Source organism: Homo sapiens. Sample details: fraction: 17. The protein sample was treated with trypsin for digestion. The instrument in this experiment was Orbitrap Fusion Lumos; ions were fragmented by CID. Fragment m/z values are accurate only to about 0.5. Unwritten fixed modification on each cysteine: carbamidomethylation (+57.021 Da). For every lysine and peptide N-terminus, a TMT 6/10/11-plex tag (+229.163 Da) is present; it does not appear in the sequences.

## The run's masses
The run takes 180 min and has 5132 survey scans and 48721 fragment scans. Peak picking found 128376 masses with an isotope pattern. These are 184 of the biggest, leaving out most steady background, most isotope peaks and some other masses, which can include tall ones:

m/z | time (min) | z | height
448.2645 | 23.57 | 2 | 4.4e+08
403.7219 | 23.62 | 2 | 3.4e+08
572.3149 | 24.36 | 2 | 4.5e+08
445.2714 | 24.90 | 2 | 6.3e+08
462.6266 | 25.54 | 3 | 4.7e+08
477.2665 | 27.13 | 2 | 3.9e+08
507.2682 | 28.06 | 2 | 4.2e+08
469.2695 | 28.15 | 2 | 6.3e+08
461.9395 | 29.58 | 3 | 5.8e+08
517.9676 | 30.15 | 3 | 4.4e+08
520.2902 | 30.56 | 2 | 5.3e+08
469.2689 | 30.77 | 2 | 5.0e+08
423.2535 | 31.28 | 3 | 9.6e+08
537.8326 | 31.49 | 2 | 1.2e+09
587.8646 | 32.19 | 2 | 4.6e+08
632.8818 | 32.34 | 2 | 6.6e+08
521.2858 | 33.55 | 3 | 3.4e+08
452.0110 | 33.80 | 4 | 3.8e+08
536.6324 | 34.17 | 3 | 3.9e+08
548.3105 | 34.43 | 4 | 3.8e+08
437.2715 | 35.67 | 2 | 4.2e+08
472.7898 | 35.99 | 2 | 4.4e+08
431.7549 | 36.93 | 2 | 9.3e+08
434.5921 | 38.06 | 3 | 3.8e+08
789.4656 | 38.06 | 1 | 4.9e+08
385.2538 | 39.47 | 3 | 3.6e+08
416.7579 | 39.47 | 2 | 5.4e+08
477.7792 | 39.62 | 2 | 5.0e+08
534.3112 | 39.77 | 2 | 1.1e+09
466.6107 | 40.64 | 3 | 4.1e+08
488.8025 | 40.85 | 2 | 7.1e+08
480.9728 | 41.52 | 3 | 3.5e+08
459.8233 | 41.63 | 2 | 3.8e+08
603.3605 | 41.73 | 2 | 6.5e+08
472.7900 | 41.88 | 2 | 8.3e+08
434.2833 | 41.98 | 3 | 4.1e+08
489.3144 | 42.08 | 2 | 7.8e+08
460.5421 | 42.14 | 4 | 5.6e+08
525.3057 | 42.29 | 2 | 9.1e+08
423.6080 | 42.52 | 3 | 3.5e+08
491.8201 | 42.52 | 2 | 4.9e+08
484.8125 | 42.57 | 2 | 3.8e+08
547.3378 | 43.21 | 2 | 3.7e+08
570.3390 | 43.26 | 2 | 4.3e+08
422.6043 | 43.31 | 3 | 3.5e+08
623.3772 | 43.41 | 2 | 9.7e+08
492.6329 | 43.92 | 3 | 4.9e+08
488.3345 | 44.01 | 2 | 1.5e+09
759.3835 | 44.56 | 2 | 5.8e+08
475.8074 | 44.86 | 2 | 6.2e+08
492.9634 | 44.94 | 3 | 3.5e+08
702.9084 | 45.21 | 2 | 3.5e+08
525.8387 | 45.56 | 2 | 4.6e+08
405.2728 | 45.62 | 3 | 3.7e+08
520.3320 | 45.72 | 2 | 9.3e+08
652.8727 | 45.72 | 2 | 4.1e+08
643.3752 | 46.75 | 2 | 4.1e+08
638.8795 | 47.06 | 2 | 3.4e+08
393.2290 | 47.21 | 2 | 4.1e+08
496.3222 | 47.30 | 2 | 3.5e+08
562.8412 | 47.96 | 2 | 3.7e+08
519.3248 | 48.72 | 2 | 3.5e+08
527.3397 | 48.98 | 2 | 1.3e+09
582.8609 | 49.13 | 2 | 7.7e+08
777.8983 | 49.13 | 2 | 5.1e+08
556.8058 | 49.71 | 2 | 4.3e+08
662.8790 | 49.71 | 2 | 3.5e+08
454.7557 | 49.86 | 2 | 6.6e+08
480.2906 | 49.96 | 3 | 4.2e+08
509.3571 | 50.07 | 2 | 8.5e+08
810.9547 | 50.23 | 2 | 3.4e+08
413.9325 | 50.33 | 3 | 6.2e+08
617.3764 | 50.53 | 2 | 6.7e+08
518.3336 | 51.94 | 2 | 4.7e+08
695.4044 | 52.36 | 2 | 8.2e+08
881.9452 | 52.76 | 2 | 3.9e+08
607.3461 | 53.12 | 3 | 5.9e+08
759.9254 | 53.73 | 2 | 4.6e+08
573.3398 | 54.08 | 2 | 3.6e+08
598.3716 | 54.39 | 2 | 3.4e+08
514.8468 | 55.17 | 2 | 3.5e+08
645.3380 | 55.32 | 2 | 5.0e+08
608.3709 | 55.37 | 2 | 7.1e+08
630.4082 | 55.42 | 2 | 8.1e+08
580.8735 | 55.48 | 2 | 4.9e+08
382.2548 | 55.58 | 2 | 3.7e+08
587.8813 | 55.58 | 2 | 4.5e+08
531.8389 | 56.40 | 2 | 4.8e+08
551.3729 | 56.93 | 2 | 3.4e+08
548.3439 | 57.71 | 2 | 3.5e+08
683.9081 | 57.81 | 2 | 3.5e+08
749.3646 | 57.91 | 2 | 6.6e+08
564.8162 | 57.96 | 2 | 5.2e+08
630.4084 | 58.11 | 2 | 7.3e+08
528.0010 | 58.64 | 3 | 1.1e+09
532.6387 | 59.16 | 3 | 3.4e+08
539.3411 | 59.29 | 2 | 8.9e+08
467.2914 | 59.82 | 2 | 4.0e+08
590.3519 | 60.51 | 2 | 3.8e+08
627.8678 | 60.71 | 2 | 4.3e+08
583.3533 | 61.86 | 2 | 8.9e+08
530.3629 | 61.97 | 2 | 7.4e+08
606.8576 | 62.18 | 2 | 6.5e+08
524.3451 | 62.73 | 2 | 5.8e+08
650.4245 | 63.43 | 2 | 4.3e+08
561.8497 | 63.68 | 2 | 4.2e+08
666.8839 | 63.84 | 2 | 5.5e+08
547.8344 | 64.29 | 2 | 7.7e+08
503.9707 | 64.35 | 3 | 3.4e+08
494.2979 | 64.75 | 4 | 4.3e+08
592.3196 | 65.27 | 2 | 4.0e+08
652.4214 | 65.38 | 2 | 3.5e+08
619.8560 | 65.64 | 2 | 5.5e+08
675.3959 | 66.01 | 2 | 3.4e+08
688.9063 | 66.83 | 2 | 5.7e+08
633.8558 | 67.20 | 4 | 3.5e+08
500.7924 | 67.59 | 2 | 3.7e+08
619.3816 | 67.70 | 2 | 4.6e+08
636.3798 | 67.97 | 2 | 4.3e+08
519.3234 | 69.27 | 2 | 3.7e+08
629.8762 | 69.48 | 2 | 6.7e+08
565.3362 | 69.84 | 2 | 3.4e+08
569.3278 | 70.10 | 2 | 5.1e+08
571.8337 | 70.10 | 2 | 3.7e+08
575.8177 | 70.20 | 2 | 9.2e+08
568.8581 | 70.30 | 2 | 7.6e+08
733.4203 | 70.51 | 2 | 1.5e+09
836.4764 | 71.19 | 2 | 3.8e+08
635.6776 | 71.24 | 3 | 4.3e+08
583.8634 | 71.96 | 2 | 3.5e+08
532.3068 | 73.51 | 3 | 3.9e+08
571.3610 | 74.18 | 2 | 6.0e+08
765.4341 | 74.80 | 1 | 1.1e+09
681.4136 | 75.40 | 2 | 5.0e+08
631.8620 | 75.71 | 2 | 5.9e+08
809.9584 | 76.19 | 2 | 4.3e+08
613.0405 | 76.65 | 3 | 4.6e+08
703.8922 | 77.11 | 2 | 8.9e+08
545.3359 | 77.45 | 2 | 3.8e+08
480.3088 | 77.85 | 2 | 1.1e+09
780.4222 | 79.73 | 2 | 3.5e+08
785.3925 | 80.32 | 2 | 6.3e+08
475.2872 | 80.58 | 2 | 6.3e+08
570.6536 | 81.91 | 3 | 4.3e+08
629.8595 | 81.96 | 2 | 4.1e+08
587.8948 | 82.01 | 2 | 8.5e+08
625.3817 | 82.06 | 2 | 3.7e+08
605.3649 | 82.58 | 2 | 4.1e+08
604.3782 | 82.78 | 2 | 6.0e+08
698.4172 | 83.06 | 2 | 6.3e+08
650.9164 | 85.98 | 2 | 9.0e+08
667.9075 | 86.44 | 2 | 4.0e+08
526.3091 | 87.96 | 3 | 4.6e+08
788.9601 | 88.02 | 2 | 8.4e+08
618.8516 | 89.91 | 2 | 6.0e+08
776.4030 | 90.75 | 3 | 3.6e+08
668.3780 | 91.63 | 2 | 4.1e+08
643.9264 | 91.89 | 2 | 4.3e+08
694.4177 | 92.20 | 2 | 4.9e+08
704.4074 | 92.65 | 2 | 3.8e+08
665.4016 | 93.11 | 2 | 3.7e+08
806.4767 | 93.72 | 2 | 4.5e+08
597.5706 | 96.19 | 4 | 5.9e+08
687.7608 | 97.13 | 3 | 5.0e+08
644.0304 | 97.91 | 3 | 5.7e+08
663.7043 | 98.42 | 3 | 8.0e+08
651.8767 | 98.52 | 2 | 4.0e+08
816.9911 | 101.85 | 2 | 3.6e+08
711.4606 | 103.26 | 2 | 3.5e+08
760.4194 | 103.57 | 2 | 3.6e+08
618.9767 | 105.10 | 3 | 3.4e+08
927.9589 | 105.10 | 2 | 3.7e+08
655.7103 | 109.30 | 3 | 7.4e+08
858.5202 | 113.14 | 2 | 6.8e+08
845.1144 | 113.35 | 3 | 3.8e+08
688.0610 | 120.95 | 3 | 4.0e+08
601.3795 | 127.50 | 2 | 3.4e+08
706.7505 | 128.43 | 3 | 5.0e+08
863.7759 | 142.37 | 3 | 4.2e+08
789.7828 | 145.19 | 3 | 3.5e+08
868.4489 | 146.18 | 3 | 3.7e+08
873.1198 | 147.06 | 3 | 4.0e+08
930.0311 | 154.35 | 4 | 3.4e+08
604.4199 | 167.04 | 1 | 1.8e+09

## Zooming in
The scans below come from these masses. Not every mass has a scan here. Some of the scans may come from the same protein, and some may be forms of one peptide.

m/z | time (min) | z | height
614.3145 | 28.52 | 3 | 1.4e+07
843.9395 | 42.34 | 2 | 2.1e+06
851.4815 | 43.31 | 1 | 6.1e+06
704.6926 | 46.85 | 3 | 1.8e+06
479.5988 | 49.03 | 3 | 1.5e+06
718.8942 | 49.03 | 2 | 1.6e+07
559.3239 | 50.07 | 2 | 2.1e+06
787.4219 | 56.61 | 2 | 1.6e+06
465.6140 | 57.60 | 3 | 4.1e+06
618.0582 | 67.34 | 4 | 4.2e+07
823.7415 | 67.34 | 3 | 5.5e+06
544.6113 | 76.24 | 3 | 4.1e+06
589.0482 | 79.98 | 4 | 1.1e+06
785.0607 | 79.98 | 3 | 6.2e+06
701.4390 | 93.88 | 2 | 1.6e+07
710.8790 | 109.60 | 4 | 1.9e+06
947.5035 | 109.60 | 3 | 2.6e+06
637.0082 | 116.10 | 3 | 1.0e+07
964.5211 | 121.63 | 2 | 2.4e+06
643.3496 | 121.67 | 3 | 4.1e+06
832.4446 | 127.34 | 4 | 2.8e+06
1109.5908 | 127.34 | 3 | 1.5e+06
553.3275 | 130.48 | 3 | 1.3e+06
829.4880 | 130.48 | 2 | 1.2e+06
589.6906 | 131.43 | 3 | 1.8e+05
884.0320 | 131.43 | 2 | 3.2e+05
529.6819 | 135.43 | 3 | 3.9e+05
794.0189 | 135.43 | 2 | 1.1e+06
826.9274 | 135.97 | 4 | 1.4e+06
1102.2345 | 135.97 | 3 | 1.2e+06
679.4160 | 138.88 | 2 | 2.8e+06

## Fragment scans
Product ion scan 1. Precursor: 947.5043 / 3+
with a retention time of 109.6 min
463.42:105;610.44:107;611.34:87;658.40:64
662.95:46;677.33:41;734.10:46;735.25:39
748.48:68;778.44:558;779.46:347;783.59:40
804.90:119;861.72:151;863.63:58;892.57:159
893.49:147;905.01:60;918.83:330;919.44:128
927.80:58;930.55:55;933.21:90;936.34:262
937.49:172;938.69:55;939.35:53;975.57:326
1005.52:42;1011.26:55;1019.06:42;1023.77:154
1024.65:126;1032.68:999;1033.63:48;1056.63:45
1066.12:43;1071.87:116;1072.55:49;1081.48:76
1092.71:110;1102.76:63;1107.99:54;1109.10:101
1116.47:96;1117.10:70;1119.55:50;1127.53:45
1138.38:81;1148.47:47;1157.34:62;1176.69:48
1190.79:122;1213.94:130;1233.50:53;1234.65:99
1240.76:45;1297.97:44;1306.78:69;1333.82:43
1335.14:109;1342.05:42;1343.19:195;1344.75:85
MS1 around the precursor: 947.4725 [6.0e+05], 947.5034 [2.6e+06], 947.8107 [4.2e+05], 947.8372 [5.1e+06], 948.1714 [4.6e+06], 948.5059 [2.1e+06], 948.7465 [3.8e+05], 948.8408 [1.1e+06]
Best candidate: WIEYDRTETAINNLNPAFSK
Est. probability: 99%
Alternative assignments: none close
From: Copine-2 (CPNE2, Q96FN4)
Interpreted peaks: y2 at 463.42; y3 at 610.44; b3 at 658.40; y5 at 778.44; y5 M+1 at 779.46; b11++ at 804.90; b12++ at 861.72; y6 at 892.57; b13++ at 918.83; b5 at 936.34; b5 M+1 at 937.49; y7 at 1005.52; b16-H2O++ at 1071.87; b6 at 1092.71; y8-NH3 at 1102.76; b17++ at 1116.47; y8 at 1119.55; b7-NH3 at 1176.69

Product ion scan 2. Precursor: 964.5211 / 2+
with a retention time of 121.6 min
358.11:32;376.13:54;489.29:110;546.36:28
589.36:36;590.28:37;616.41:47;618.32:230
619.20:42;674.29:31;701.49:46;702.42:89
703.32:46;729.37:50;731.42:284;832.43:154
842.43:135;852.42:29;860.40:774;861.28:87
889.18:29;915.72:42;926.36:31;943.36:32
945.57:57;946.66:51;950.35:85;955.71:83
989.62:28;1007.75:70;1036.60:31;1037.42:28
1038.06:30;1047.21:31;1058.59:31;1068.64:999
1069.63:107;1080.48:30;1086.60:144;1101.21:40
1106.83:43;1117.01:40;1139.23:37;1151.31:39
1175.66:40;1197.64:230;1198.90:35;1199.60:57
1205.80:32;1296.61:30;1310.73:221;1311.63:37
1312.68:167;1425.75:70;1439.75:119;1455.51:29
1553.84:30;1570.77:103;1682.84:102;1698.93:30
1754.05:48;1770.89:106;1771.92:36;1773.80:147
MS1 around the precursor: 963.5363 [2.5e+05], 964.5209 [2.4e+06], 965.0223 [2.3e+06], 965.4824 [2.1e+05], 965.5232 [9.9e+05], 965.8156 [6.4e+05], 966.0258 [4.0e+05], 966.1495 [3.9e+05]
Best candidate: GAMELEPELLLQEAR
Est. probability: 99%
Alternative assignments: none close
From: Cytokine receptor-like factor 3 (CRLF3, Q8IUI8)
Interpreted peaks: b3 at 489.29; a4 at 590.28; y5 at 616.41; b4 at 618.32; b4 M+1 at 619.20; y6 at 729.37; b5 at 731.42; a6 at 832.43; b6-H2O or y7 at 842.43; b6 at 860.40; b6 M+1 at 861.28; prec-H2O++ at 955.71; a8 at 1058.59; y9 at 1068.64; y9 M+1 at 1069.63; b8 at 1086.60; y10 at 1197.64; b9 at 1199.60; y11 at 1310.73; y11 M+1 at 1311.63; b10 at 1312.68; b11 at 1425.75; y12 at 1439.75; b12 at 1553.84; y13 at 1570.77; b13 at 1682.84; b14 at 1754.05

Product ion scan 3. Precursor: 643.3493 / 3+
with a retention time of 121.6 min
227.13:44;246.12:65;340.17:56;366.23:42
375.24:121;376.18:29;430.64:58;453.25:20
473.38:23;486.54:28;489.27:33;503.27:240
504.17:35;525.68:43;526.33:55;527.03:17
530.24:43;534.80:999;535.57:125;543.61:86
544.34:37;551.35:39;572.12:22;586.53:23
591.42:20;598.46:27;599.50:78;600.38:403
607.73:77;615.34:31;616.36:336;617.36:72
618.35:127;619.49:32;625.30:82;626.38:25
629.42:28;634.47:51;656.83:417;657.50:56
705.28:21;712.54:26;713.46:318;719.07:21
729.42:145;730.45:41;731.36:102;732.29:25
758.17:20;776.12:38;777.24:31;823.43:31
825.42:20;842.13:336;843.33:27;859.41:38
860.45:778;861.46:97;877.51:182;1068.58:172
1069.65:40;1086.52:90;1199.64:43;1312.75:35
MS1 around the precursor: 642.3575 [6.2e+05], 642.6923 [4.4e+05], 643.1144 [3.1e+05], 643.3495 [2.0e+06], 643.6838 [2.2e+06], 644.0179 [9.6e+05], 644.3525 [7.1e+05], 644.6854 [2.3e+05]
Same neutral mass as scan 2, in a different charge state and at about the same time. Shared peaks include that scan's b5, b6, b8, b9, b10, y5, y6 and y9.
Best candidate: GAMELEPELLLQEAR
Est. probability: 99%
Alternative assignments: none close
From: Cytokine receptor-like factor 3 (CRLF3, Q8IUI8)
Interpreted peaks: y2 at 246.12; b2-H2O at 340.17; y3 at 375.24; y3 M+1 at 376.18; b3 at 489.27; y4 at 503.27; y4 M+1 at 504.17; y9++ at 534.80; b8++ at 543.61; y10++ at 599.50; b9++ at 600.38; y5 at 616.36; y5 M+1 at 617.36; b4 at 618.35; b4 M+1 at 619.49; b10++ at 656.83; b11++ at 713.46; y6 at 729.42; y6 M+1 at 730.45; b5 at 731.36; b5 M+1 at 732.29; b13++ at 842.13; b6 at 860.45; b6 M+1 at 861.46; b14++ at 877.51; y9 at 1068.58; y9 M+1 at 1069.65; b8 at 1086.52; b9 at 1199.64; b10 at 1312.75

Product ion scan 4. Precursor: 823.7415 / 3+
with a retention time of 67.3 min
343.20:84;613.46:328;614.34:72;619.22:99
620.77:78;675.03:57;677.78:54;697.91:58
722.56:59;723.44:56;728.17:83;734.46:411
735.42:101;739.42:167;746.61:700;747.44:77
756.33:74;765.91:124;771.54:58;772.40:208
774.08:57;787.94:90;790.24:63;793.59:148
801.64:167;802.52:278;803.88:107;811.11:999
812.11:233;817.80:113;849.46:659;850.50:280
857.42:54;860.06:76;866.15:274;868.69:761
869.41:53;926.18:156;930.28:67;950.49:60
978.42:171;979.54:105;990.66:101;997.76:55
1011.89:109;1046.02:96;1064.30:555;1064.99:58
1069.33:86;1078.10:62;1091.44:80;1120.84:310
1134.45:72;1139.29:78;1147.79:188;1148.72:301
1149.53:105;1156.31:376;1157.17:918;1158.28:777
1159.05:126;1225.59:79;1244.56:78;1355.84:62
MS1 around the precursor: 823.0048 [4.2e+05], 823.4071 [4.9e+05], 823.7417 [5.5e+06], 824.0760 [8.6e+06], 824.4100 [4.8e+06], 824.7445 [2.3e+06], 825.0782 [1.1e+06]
Best candidate: LFEDDEHEKEQYCIR
Est. probability: 99%
Alternative assignments: none close
From: PALM2-AKAP2 fusion protein (PALM2AKAP2, Q9Y2D5)
Interpreted peaks: b1 at 343.20; y7++ at 613.46; y8++ at 677.78; b13+++ at 728.17; b4 at 734.46; b4 M+1 at 735.42; y5 at 739.42; y9++ at 746.61; b14+++ at 765.91; b9++ at 801.64; y10++ at 811.11; prec-H2O+++ at 817.80; b5 at 849.46; b5 M+1 at 850.50; b10++ at 866.15; y11++ at 868.69; y12++ at 926.18; b11++ at 930.28; a6 at 950.49; b6 at 978.42; b6 M+1 at 979.54; y13++ at 990.66; b12++ at 1011.89; y14++ at 1064.30; b13++ at 1091.44; b14-H2O++ at 1139.29; y7 at 1225.59; b8 at 1244.56

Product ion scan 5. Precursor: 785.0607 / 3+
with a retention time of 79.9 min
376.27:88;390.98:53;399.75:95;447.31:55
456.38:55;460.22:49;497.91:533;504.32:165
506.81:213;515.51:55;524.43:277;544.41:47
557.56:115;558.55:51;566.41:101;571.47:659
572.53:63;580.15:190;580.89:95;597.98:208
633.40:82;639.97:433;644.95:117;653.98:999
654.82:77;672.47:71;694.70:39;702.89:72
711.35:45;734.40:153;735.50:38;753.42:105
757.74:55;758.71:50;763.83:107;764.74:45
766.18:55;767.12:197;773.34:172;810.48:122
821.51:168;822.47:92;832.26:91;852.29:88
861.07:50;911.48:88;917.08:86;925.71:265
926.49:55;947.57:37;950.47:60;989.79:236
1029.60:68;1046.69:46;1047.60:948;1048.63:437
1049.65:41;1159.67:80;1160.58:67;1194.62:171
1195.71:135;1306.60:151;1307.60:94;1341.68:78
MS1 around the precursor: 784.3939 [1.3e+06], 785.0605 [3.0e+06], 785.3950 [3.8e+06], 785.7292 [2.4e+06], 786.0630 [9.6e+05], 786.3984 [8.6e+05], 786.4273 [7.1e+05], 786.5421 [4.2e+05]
Best candidate: DDNHSLTFFPESTEQK
Est. probability: 99%
Alternative assignments: none close
From: Centrosomal protein of 97 kDa (CEP97, Q8IW35)
Interpreted peaks: y1 at 376.27; b5++ at 399.75; b6++ at 456.38; b2 at 460.22; b7-H2O++ at 497.91; y2 at 504.32; b7++ at 506.81; y7++ at 524.43; b8-H2O++ at 571.47; b8++ at 580.15; y8++ at 597.98; y3 at 633.40; b9-H2O++ at 644.95; b9++ at 653.98; b4 at 711.35; y4 at 734.40; y4 M+1 at 735.50; b11++ at 767.12; b12++ at 810.48; y5 at 821.51; y5 M+1 at 822.47; b13++ at 861.07; b6 at 911.48; b14++ at 925.71; y14++ at 947.57; y6 at 950.47; b15++ at 989.79; y7-H2O at 1029.60; y7 at 1047.60; y7 M+1 at 1048.63; b8 at 1159.67; b8 M+1 at 1160.58; y8 at 1194.62; y8 M+1 at 1195.71; b9 at 1306.60; b9 M+1 at 1307.60; y9 at 1341.68

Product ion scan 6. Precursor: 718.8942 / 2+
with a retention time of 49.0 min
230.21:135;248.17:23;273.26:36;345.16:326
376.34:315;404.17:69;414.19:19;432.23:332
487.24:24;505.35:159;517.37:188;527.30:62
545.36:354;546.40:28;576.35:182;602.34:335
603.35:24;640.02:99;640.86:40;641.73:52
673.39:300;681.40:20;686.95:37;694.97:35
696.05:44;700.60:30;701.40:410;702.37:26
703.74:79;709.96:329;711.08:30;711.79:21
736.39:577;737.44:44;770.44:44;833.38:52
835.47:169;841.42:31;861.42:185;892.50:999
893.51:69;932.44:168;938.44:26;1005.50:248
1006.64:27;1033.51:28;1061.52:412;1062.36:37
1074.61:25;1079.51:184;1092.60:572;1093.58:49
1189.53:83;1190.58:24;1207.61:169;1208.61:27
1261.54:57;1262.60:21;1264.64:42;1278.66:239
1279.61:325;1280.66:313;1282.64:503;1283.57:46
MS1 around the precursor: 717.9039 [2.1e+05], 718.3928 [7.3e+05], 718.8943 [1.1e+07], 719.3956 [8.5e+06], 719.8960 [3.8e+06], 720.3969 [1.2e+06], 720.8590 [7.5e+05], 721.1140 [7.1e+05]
Best candidate: DSIGVCAEK
Est. probability: 99%
Alternative assignments: none close
From: Cytokine receptor-like factor 3 (CRLF3, Q8IUI8)
Interpreted peaks: b1 at 345.16; y1 at 376.34; a2 at 404.17; b2-H2O at 414.19; b2 at 432.23; y2-H2O at 487.24; y2 at 505.35; a3 at 517.37; b3-H2O at 527.30; b3 at 545.36; b3 M+1 at 546.40; y3 at 576.35; b4 at 602.34; b4 M+1 at 603.35; b5 at 701.40; b5 M+1 at 702.37; prec-H2O++ at 709.96; y4 at 736.39; y4 M+1 at 737.44; y5 at 835.47; b6 at 861.42; y6 at 892.50; y6 M+1 at 893.51; b7 at 932.44; y7 at 1005.50; y7 M+1 at 1006.64; a8 at 1033.51; b8 at 1061.52; b8 M+1 at 1062.36; y8-H2O at 1074.61; y8 at 1092.60; y8 M+1 at 1093.58

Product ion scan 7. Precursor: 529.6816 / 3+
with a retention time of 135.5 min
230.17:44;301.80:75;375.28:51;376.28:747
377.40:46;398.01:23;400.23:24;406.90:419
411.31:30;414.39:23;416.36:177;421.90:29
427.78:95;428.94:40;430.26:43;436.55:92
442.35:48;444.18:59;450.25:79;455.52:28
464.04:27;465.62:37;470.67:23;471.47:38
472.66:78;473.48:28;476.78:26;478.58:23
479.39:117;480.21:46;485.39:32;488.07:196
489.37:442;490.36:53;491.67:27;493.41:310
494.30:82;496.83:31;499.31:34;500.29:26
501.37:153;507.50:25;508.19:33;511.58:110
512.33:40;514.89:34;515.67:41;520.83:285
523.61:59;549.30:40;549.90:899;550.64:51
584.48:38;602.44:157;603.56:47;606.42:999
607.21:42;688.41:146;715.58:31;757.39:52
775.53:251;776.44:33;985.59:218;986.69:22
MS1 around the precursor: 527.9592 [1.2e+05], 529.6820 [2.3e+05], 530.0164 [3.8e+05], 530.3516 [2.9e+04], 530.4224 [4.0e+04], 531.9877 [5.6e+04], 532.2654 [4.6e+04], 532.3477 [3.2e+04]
Best candidate: MTLISPIILK
Est. probability: 99%
Alternative assignments: none close
From: Lysine-specific demethylase 4B (KDM4B, O94953)
Interpreted peaks: y1 at 376.28; y1 M+1 at 377.40; y5++ at 406.90; b6-H2O++ at 427.78; b6++ at 436.55; y2 at 489.37; y2 M+1 at 490.36; b7++ at 493.41; b8++ at 549.90; y3-H2O at 584.48; y3 at 602.44; y3 M+1 at 603.56; b9++ at 606.42; b4 at 688.41; y4 at 715.58; b5 at 775.53; b5 M+1 at 776.44; b7 at 985.59; b7 M+1 at 986.69

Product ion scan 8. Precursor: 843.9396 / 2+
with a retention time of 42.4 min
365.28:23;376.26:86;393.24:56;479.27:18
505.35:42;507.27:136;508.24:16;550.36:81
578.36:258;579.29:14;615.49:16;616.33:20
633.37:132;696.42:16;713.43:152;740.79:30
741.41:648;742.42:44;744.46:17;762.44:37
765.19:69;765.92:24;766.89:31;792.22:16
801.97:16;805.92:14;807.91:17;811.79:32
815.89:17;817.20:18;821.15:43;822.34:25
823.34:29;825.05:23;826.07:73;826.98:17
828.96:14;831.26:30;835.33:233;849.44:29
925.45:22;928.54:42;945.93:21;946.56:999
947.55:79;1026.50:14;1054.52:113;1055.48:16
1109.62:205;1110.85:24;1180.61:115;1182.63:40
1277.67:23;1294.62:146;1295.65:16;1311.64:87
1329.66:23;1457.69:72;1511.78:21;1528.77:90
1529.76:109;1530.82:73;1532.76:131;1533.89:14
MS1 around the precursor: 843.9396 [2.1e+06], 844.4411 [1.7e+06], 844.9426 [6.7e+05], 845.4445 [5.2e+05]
Best candidate: YNAYPSEQEK
Est. probability: 99%
Alternative assignments: none close
From: Homeobox protein TGIF1 (TGIF1, Q15583) (or a close relative)
Interpreted peaks: a1 at 365.28; y1 at 376.26; b1 at 393.24; a2 at 479.27; y2 at 505.35; b2 at 507.27; b2 M+1 at 508.24; a3 at 550.36; b3 at 578.36; b3 M+1 at 579.29; y3-NH3 at 616.33; y3 at 633.37; a4 at 713.43; b4 at 741.41; b4 M+1 at 742.42; y4 at 762.44; y5 at 849.44; b6 at 925.45; y6-H2O at 928.54; y6 at 946.56; y6 M+1 at 947.55; b7 at 1054.52; b7 M+1 at 1055.48; y7 at 1109.62; y8 at 1180.61; b8 at 1182.63; y9-NH3 at 1277.67; y9 at 1294.62; y9 M+1 at 1295.65; b9 at 1311.64

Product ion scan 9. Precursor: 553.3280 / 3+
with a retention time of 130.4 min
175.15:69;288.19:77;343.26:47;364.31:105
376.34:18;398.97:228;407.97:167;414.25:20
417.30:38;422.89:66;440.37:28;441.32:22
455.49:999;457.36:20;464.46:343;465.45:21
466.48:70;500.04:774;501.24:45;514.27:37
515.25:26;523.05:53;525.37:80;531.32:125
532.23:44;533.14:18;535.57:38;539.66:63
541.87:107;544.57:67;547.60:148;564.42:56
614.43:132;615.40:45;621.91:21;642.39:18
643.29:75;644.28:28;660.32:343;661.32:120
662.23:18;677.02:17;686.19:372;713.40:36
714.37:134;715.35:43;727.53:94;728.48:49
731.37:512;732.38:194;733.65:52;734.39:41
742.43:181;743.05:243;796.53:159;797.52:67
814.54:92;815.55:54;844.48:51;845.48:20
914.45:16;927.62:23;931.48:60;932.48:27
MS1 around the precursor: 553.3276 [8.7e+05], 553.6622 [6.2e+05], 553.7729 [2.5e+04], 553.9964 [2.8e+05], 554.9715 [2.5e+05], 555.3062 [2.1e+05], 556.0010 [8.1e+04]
Best candidate: SLAILSLAENEIR
Est. probability: 99%
Alternative assignments: none close
From: Centrosomal protein of 97 kDa (CEP97, Q8IW35)
Interpreted peaks: y1 at 175.15; y2 at 288.19; b5++ at 364.31; b6-H2O++ at 398.97; b6++ at 407.97; y3 at 417.30; y7++ at 422.89; b7-H2O++ at 455.49; b7++ at 464.46; y8++ at 466.48; b8++ at 500.04; y4 at 531.32; y4 M+1 at 532.23; prec-H2O+++ at 547.60; b9++ at 564.42; b4 at 614.43; b4 M+1 at 615.40; y5-NH3 at 643.29; y5-NH3 M+1 at 644.28; y5 at 660.32; y5 M+1 at 661.32; b11++ at 686.19; y6-H2O at 713.40; y6-NH3 at 714.37; y6-NH3 M+1 at 715.35; b5 at 727.53; b5 M+1 at 728.48; y6 at 731.37; y6 M+1 at 732.38; b12++ at 742.43; b6-H2O at 796.53; b6-H2O M+1 at 797.52; b6 at 814.54; b6 M+1 at 815.55; y7 at 844.48; y7 M+1 at 845.48; b7 at 927.62; y8 at 931.48; y8 M+1 at 932.48

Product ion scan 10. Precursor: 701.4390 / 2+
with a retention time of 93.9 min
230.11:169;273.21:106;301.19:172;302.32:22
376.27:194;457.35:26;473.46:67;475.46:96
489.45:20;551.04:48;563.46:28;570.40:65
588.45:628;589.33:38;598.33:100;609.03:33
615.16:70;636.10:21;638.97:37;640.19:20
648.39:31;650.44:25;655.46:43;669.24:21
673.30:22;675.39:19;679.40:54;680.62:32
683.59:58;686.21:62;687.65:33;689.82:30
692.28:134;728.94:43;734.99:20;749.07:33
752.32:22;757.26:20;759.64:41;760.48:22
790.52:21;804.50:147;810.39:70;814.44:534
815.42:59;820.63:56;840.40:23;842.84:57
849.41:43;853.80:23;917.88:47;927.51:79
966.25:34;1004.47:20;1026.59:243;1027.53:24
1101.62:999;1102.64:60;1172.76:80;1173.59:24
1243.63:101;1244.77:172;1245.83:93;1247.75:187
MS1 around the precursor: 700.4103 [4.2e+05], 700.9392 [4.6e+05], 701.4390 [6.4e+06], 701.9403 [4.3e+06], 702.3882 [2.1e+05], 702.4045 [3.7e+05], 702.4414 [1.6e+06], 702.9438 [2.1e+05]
Best candidate: APSLTDLVK
Est. probability: 99%
Alternative assignments: none close
From: Zinc finger protein 609 (ZNF609, O15014)
Interpreted peaks: a1 at 273.21; b1 at 301.19; y1 at 376.27; y2 at 475.46; y3 at 588.45; y3 M+1 at 589.33; b4 at 598.33; prec-H2O++ at 692.28; y5 at 804.50; b6 at 814.44; b6 M+1 at 815.42; b7 at 927.51; b8 at 1026.59; b8 M+1 at 1027.53; y8 at 1101.62; y8 M+1 at 1102.64

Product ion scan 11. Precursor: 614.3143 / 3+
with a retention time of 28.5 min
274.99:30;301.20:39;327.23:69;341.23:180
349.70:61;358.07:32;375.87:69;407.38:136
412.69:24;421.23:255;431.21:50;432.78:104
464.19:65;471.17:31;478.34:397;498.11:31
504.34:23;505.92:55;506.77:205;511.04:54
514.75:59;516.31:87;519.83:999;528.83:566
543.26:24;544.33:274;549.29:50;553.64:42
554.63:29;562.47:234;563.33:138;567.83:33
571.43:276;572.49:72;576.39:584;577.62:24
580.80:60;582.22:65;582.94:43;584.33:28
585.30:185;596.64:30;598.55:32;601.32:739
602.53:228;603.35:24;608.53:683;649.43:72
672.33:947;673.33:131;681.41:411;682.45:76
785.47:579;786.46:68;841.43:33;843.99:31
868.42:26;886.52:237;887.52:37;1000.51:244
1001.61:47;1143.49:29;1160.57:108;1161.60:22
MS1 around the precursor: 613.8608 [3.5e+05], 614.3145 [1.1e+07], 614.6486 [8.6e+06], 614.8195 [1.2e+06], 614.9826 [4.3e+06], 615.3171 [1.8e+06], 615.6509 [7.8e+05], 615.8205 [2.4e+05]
Best candidate: SNIHCNTIAPNAGSR
Est. probability: 99%
Alternative assignments: none close
From: Peroxisomal multifunctional enzyme type 2 (HSD17B4, P51659)
Interpreted peaks: b4++ at 341.23; b5++ at 421.23; b2 at 431.21; b6++ at 478.34; y5 at 504.34; a3 at 516.31; b7-H2O++ at 519.83; b7++ at 528.83; b3 at 544.33; b8-H2O++ at 576.39; y11++ at 580.80; y6-NH3 at 584.33; b8++ at 585.30; y6 at 601.32; prec-H2O+++ at 608.53; y12++ at 649.43; y7 at 672.33; y7 M+1 at 673.33; b4 at 681.41; b4 M+1 at 682.45; y8 at 785.47; y8 M+1 at 786.46; b5 at 841.43; y9 at 886.52; y9 M+1 at 887.52; y10 at 1000.51; y10 M+1 at 1001.61; y11-NH3 at 1143.49; y11 at 1160.57; y11 M+1 at 1161.60

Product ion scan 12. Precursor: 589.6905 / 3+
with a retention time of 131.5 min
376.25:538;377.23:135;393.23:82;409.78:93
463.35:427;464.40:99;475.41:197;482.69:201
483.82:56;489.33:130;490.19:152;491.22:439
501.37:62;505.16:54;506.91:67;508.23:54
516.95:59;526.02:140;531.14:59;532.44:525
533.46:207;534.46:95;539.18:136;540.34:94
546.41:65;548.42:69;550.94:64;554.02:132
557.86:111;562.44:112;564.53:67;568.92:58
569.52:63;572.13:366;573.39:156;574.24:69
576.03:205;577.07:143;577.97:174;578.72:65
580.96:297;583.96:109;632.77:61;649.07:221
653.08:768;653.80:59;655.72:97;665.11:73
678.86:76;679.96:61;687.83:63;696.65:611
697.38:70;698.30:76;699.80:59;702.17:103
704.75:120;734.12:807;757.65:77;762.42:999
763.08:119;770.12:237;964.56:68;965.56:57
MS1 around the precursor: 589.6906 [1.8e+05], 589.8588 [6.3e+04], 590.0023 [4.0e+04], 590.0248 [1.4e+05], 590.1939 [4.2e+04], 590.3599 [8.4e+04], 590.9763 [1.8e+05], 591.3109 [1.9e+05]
Best candidate: FVNNLFVQLSK
Est. probability: 99%
Alternative assignments: none close
From: Rho GTPase-activating protein 5 (ARHGAP5, Q13017)
Interpreted peaks: y1 at 376.25; y2 at 463.35; y2 M+1 at 464.40; b6++ at 482.69; y7++ or b7++ at 532.44; a3 at 562.44; b3-NH3 at 573.39; b3-NH3 M+1 at 574.24; prec-H2O+++ at 583.96; b9++ at 653.08; b10++ at 696.65; b6 at 964.56

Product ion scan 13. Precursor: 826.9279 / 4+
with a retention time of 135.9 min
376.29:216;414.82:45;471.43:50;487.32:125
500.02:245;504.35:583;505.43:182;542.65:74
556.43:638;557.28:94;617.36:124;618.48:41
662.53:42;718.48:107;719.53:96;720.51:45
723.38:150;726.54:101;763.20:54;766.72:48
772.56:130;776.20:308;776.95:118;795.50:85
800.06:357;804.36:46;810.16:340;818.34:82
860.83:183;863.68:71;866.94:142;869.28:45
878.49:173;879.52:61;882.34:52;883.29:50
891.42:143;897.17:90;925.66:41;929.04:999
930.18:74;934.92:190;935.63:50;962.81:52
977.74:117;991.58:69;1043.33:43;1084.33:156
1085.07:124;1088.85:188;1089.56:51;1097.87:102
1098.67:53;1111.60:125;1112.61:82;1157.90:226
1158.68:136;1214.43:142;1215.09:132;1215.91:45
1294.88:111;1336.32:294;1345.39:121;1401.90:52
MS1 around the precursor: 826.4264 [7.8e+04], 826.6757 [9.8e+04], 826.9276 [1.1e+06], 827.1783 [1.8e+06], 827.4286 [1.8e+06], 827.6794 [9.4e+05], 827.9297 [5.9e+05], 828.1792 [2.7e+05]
Best candidate: EHAFNIGLPDNIVNCNEFLCTLQK
Est. probability: 99%
Alternative assignments: none close
From: Zinc finger protein 277 (ZNF277, Q9NRM2)
Interpreted peaks: y1 at 376.29; b5++ at 414.82; b6++ at 471.43; y2-NH3 at 487.32; b7++ at 500.02; y2 at 504.35; y2 M+1 at 505.43; b8++ at 556.43; y3 at 617.36; y3 M+1 at 618.48; b10++ at 662.53; y4 at 718.48; b12++ at 776.20; y5 at 878.49; y5 M+1 at 879.52; b14++ at 882.34; y13-H2O++ at 925.66; y13++ at 934.92; b15++ at 962.81; b17++ at 1084.33; y16++ at 1097.87; b8 at 1111.60; b8 M+1 at 1112.61; b18++ at 1157.90; b19++ at 1214.43

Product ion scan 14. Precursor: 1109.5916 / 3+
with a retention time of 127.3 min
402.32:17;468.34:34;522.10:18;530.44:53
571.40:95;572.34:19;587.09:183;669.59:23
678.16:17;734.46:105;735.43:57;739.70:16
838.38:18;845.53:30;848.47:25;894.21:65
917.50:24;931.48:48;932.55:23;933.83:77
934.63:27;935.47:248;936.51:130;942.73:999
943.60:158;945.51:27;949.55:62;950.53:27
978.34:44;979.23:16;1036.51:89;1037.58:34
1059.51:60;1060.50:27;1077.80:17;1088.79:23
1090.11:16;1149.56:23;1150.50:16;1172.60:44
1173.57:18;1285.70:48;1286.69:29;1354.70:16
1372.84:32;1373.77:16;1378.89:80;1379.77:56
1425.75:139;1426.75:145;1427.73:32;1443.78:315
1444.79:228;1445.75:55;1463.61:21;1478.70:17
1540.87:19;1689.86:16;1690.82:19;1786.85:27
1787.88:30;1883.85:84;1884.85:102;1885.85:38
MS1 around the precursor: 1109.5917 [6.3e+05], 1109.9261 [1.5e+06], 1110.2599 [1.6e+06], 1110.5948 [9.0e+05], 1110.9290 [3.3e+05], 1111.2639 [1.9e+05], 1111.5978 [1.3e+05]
Best candidate: LLDYPNNLLSAPPPDVTQLTPPSHDLNR
Est. probability: 99%
Alternative assignments: none close
From: Ankyrin repeat domain-containing protein 17 (ANKRD17, O75179)
Interpreted peaks: y8++ at 468.34; b3 at 571.40; b3 M+1 at 572.34; b8++ at 587.09; b4 at 734.46; b4 M+1 at 735.43; y7 at 838.38; y15++ at 845.53; y16++ at 894.21; y8 at 935.47; y8 M+1 at 936.51; y17++ at 942.73; b6 at 945.51; y9 at 1036.51; y9 M+1 at 1037.58; b7 at 1059.51; b7 M+1 at 1060.50; y10 at 1149.56; y10 M+1 at 1150.50; b8 at 1172.60; b8 M+1 at 1173.57; b9 at 1285.70; b9 M+1 at 1286.69; b10 at 1372.84; b10 M+1 at 1373.77; b11-H2O at 1425.75; b11-NH3 at 1426.75; b11-NH3 M+1 at 1427.73; b11 at 1443.78; b11 M+1 at 1444.79; b12 at 1540.87; y15 at 1689.86; y15 M+1 at 1690.82; y16 at 1786.85; y16 M+1 at 1787.88; y17 at 1883.85; y17 M+1 at 1884.85

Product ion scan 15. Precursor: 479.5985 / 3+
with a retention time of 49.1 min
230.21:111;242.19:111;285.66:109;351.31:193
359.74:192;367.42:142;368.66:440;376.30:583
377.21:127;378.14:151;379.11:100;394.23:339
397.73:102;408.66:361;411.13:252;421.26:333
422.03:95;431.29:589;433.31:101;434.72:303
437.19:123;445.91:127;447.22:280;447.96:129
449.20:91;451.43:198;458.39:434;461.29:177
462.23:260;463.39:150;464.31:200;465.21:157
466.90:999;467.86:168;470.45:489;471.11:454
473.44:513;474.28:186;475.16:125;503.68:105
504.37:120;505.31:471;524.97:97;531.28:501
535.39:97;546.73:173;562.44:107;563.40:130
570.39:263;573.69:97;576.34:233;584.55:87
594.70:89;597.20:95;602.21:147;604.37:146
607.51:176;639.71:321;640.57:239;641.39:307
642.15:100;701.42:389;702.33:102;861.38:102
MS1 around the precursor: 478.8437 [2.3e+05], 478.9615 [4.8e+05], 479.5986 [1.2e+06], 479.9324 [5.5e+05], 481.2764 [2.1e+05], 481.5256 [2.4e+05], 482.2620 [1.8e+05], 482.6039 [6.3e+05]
Same neutral mass as scan 6, in a different charge state and at about the same time. The peaks in common include scan 6's b4, b5, b6, y1, y2 and y3.
Best candidate: DSIGVCAEK
Est. probability: 99%
Alternative assignments: none close
From: Cytokine receptor-like factor 3 (CRLF3, Q8IUI8)
Interpreted peaks: b5++ at 351.31; y4++ at 368.66; y1 at 376.30; y1 M+1 at 377.21; b6++ at 431.29; b7++ at 466.90; y2 at 505.31; b8++ at 531.28; y8++ at 546.73; y3 at 576.34; b4 at 602.21; b5 at 701.42; b5 M+1 at 702.33; b6 at 861.38

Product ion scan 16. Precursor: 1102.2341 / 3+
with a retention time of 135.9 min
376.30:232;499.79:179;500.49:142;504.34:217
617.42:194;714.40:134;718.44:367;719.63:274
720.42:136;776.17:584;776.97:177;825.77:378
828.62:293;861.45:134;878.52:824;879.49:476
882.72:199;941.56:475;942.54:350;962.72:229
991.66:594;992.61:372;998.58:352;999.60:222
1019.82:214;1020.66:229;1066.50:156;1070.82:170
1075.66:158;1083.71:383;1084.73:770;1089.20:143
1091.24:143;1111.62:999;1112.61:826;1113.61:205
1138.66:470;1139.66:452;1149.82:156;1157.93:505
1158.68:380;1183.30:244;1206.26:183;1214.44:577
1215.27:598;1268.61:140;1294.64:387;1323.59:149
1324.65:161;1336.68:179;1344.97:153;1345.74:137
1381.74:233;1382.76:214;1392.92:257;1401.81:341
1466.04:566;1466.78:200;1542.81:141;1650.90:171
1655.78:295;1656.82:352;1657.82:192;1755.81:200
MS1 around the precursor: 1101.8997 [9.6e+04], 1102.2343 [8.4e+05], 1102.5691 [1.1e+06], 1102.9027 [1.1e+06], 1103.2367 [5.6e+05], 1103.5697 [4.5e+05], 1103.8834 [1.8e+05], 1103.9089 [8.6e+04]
The same neutral mass as scan 13, in a different charge state and at about the same time. Recurring here: that scan's b15++, b18++, b19++, y1, y2, y3, y4 and y5.
Best candidate: EHAFNIGLPDNIVNCNEFLCTLQK
Est. probability: 99%
Alternative assignments: none close
From: Zinc finger protein 277 (ZNF277, Q9NRM2)
Interpreted peaks: y1 at 376.30; b7++ at 499.79; y2 at 504.34; y3 at 617.42; b4 at 714.40; y4 at 718.44; b12++ at 776.17; b13++ at 825.77; y11++ or b5 at 828.62; y5-NH3 at 861.45; y5 at 878.52; y5 M+1 at 879.49; b14++ at 882.72; b6 at 941.56; b6 M+1 at 942.54; b15++ at 962.72; y6 or y14++ at 991.66; b7 at 998.58; b7 M+1 at 999.60; b16++ at 1019.82; b8 at 1111.62; b8 M+1 at 1112.61; y7 at 1138.66; b18++ at 1157.93; b19++ at 1214.44; b10 at 1323.59; b21++ at 1344.97; y9 at 1381.74; y9 M+1 at 1382.76; y11 at 1655.78; y11 M+1 at 1656.82

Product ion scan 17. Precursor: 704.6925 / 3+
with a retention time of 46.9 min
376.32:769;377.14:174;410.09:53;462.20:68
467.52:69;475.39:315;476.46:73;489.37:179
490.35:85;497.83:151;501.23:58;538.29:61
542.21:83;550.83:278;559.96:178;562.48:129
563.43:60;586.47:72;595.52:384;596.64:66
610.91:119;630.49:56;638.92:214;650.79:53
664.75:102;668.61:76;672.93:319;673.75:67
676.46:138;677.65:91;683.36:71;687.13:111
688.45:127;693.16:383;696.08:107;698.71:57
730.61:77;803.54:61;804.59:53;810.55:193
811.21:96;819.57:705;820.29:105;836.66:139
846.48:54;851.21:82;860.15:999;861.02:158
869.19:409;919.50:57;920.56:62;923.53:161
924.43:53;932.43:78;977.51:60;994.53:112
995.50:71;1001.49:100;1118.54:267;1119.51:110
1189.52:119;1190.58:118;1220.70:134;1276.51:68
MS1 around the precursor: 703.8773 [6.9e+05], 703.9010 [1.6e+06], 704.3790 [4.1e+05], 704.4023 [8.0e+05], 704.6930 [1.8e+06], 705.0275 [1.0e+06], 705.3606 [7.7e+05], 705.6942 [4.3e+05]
Best candidate: GISSDNESVASCNSVK
Est. probability: 99%
Alternative assignments: none close
From: Neuron navigator 2 (NAV2, Q8IVL1)
Interpreted peaks: y1 at 376.32; y1 M+1 at 377.14; y6++ at 462.20; y2 at 475.39; y2 M+1 at 476.46; y7++ at 497.83; y8-H2O++ at 538.29; b9-H2O++ at 550.83; b9++ at 559.96; y3 at 562.48; y3 M+1 at 563.43; b10-H2O++ at 586.47; b10++ at 595.52; b11++ at 638.92; y4 at 676.46; b6 at 803.54; b14-H2O++ at 810.55; b14++ at 819.57; b15-H2O++ at 860.15; b15++ at 869.19; y6 at 923.53; y6 M+1 at 924.43; b7 at 932.43; y7-NH3 at 977.51; y7 at 994.53; y7 M+1 at 995.50; b8-H2O at 1001.49; b9 at 1118.54; b9 M+1 at 1119.51; b10 at 1189.52; b11 at 1276.51

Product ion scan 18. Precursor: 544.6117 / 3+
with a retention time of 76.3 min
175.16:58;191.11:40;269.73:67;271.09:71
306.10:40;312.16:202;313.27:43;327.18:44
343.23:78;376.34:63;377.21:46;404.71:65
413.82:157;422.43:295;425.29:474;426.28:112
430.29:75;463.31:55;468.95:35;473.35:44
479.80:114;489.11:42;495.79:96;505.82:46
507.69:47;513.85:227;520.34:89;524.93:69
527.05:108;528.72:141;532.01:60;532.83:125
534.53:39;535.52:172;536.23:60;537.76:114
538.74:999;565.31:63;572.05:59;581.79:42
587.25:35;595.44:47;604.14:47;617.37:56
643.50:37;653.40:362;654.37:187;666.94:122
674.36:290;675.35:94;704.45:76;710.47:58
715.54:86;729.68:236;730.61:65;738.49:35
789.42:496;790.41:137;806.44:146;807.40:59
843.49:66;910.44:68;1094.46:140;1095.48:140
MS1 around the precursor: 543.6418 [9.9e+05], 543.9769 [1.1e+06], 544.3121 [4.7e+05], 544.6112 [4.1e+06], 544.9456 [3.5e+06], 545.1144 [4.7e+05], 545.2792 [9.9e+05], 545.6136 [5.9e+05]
Best candidate: ISDEDW[Trp->Kynurenin]DIIHR
Est. probability: 90%
Alternative assignments: none close
From: Peroxisomal multifunctional enzyme type 2 (HSD17B4, P51659)
Interpreted peaks: y1 at 175.16; y4++ at 269.73; y2 at 312.16; y5++ at 327.18; b1 at 343.23; y6++ at 422.43; y3 at 425.29; y3 M+1 at 426.28; b2 at 430.29; y7++ at 479.80; y4-H2O at 520.34; y8-H2O++ at 535.52; b8-H2O++ at 595.44; y5 at 653.40; y5 M+1 at 654.37; b4 at 674.36; b4 M+1 at 675.35; b10++ at 729.68; b5 at 789.42; b5 M+1 at 790.41; y6 at 843.49; b7 at 1094.46

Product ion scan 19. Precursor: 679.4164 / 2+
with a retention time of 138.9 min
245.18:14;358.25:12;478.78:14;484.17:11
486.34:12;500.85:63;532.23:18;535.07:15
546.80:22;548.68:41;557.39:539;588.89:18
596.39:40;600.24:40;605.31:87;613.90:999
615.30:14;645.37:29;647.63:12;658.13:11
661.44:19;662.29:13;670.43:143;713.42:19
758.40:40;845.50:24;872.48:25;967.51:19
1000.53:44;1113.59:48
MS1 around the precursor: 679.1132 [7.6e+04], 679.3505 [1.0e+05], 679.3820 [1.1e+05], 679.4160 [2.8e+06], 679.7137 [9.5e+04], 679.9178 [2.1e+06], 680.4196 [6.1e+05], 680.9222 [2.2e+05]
Best candidate: QSSILNQLLL
Est. probability: 90%
Alternative assignments: none close
From: Zinc finger protein 277 (ZNF277, Q9NRM2)
Interpreted peaks: y2 at 245.18; y4 at 486.34; b3 at 532.23; y5 at 600.24; b4 at 645.37; prec-H2O++ at 670.43; b5 at 758.40; b6 at 872.48; b8 at 1113.59

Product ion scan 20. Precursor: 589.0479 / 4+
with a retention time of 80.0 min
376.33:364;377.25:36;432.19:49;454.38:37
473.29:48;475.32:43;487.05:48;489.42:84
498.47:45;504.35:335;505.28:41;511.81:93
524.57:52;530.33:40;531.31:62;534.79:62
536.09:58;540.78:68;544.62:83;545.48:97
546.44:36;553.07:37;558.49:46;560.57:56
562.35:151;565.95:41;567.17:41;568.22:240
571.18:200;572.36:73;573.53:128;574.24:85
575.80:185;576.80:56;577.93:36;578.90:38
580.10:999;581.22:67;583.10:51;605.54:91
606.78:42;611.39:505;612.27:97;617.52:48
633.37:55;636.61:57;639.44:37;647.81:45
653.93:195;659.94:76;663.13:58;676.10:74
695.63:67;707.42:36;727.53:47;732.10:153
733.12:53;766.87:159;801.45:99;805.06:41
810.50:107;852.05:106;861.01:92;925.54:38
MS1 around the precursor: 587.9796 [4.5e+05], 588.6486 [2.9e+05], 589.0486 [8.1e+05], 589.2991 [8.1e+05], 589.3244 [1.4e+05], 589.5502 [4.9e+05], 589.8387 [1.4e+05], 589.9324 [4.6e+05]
The same neutral mass as scan 5, in a different charge state and at about the same time. The peaks in common include scan 5's b8++, b9++, b11++, b12++, b13++, y1, y2 and y3.
Best candidate: DDNHSLTFFPESTEQK
Est. probability: 99%
Alternative assignments: none close
From: Centrosomal protein of 97 kDa (CEP97, Q8IW35)
Interpreted peaks: y1 at 376.33; y1 M+1 at 377.25; y2 at 504.35; y2 M+1 at 505.28; b3 at 574.24; b8++ at 580.10; y3 at 633.37; b9++ at 653.93; b11++ at 766.87; b12-H2O++ at 801.45; b12++ at 810.50; b13-H2O++ at 852.05; b13++ at 861.01

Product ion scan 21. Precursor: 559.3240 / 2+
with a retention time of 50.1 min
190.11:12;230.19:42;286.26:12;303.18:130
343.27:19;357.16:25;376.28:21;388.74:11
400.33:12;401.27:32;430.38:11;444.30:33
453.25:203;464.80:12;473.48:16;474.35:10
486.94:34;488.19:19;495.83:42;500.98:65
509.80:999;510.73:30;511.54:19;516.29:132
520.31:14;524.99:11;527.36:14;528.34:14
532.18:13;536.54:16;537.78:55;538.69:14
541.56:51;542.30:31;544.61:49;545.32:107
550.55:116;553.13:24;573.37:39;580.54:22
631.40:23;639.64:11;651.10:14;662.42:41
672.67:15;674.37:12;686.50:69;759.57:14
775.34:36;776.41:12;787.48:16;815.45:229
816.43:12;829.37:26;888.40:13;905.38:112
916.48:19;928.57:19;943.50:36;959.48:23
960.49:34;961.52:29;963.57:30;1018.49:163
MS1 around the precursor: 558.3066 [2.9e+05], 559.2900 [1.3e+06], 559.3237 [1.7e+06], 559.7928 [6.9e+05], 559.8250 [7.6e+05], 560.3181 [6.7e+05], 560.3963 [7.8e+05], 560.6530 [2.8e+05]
Best candidate: LTELEQR
Est. probability: 85%
Alternative assignments: none close
From: Ankyrin repeat domain-containing protein 17 (ANKRD17, O75179)
Interpreted peaks: y2 at 303.18; b2 at 444.30; y4 or a3 at 545.32; prec-H2O++ at 550.55; b3 at 573.37; b4 at 686.50; y6 at 775.34; y6 M+1 at 776.41; b5 at 815.45; b5 M+1 at 816.43; b6 at 943.50

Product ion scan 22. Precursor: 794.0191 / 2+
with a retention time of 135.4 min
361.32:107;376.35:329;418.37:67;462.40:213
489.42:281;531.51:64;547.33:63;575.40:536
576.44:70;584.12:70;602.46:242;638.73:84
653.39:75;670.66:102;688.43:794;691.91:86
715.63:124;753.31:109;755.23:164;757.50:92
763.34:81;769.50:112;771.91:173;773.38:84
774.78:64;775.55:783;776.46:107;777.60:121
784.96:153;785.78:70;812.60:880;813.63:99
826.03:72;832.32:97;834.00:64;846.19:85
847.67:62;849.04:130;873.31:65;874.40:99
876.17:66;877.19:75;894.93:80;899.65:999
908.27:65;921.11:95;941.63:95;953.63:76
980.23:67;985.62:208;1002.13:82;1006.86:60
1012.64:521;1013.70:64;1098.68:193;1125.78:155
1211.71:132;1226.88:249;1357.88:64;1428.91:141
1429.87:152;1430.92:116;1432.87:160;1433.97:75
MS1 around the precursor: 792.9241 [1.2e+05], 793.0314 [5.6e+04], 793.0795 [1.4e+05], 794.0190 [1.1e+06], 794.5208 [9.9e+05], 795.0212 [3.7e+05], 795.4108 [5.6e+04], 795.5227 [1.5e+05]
Same neutral mass as scan 7, in a different charge state and at about the same time. Recurring here: scan 7's b4, b5, b7, y1, y2, y3 and y4.
Best candidate: MTLISPIILK
Est. probability: 99%
Alternative assignments: none close
From: Lysine-specific demethylase 4B (KDM4B, O94953)
Interpreted peaks: b1 at 361.32; y1 at 376.35; b2 at 462.40; y2 at 489.42; a3 at 547.33; b3 at 575.40; b3 M+1 at 576.44; y3 at 602.46; b4 at 688.43; y4 at 715.63; b5-H2O at 757.50; b5 at 775.55; b5 M+1 at 776.46; prec-H2O++ at 784.96; y5 at 812.60; y5 M+1 at 813.63; y6 at 899.65; b7 at 985.62; y7 at 1012.64; y7 M+1 at 1013.70; b8 at 1098.68; y8 at 1125.78; b9 at 1211.71; y9 at 1226.88

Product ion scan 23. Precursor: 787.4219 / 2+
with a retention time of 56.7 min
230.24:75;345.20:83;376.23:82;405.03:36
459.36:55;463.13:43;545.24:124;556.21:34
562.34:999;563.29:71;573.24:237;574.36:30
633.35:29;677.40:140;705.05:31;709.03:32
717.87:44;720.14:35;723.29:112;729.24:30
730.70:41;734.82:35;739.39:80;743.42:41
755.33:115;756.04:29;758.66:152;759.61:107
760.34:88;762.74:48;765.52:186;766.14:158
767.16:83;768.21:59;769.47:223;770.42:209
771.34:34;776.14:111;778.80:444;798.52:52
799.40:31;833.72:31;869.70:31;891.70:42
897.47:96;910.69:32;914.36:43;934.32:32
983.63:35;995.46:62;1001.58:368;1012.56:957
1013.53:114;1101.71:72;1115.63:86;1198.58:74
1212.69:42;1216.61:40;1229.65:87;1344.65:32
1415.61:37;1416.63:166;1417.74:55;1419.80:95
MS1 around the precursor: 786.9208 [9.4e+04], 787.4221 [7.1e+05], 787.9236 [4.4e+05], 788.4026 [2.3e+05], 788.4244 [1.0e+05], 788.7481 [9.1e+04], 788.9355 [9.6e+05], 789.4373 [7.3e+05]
Best candidate: DNNPQVDWK
Est. probability: 99%
Alternative assignments: none close
From: Epithelial sodium channel subunit alpha (SCNN1A, P37088)
Interpreted peaks: b1 at 345.20; y1 at 376.23; b2 at 459.36; a3 or y2-NH3 at 545.24; b3-NH3 at 556.21; y2 at 562.34; y2 M+1 at 563.29; b3 at 573.24; b3 M+1 at 574.36; y3 at 677.40; prec-H2O++ at 778.80; b5 at 798.52; b5 M+1 at 799.40; b6 at 897.47; y6-H2O at 983.63; b7-NH3 at 995.46; y6 at 1001.58; b7 at 1012.56; b7 M+1 at 1013.53; y7 at 1115.63; b8 at 1198.58; y8-NH3 at 1212.69; y8 at 1229.65

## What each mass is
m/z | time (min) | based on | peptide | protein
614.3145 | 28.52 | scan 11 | SNIHCNTIAPNAGSR | HSD17B4
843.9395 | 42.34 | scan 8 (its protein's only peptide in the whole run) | YNAYPSEQEK | TGIF1 (or a close relative) (rests on one peptide)
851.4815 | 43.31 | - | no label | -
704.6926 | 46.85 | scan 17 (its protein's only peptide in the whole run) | GISSDNESVASCNSVK | NAV2 (rests on one peptide)
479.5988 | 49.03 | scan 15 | DSIGVCAEK | CRLF3
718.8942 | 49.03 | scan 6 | DSIGVCAEK | CRLF3
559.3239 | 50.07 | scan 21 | LTELEQR | ANKRD17
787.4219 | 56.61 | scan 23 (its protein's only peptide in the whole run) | DNNPQVDWK | SCNN1A (rests on one peptide)
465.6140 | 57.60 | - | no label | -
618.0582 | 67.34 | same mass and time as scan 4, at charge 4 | LFEDDEHEKEQYCIR | PALM2AKAP2
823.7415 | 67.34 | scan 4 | LFEDDEHEKEQYCIR | PALM2AKAP2
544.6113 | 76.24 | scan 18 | ISDEDW[Trp->Kynurenin]DIIHR | HSD17B4
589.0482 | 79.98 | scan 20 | DDNHSLTFFPESTEQK | CEP97
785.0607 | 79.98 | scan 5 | DDNHSLTFFPESTEQK | CEP97
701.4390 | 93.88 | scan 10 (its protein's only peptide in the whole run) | APSLTDLVK | ZNF609 (rests on one peptide)
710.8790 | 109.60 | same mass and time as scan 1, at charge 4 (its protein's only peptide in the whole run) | WIEYDRTETAINNLNPAFSK | CPNE2 (rests on one peptide)
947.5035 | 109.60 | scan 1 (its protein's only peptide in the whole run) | WIEYDRTETAINNLNPAFSK | CPNE2 (rests on one peptide)
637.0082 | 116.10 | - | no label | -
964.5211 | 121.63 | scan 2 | GAMELEPELLLQEAR | CRLF3
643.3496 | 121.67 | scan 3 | GAMELEPELLLQEAR | CRLF3
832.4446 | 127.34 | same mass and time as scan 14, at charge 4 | LLDYPNNLLSAPPPDVTQLTPPSHDLNR | ANKRD17
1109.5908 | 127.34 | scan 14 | LLDYPNNLLSAPPPDVTQLTPPSHDLNR | ANKRD17
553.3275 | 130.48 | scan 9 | SLAILSLAENEIR | CEP97
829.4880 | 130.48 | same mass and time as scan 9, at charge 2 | SLAILSLAENEIR | CEP97
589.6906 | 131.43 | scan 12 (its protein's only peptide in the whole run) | FVNNLFVQLSK | ARHGAP5 (rests on one peptide)
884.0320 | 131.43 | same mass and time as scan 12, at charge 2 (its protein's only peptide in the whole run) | FVNNLFVQLSK | ARHGAP5 (rests on one peptide)
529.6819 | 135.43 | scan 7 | MTLISPIILK | KDM4B
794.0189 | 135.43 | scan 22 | MTLISPIILK | KDM4B
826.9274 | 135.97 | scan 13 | EHAFNIGLPDNIVNCNEFLCTLQK | ZNF277
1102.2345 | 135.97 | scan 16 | EHAFNIGLPDNIVNCNEFLCTLQK | ZNF277
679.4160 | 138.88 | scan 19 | QSSILNQLLL | ZNF277

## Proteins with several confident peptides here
- Scans 2, 3, 6 and 15: 2 peptides of Cytokine receptor-like factor 3 (CRLF3, Q8IUI8). These scans cover residues 3-17 and 331-339 of its 442 residues.
- Scans 5, 9 and 20: 2 peptides of Centrosomal protein of 97 kDa (CEP97, Q8IW35). These scans cover residues 171-183 and 496-511 of its 865 residues.
- Scans 11 and 18: 2 peptides of Peroxisomal multifunctional enzyme type 2 (HSD17B4, P51659). These scans cover residues 111-121 and 185-199 of its 736 residues.
- Scans 13, 16 and 19: 2 peptides of Zinc finger protein 277 (ZNF277, Q9NRM2). These scans cover residues 196-219 and 441-450 of its 450 residues.
- Scans 14 and 21: 2 peptides of Ankyrin repeat domain-containing protein 17 (ANKRD17, O75179). These scans cover residues 716-743 and 815-821 of its 2603 residues.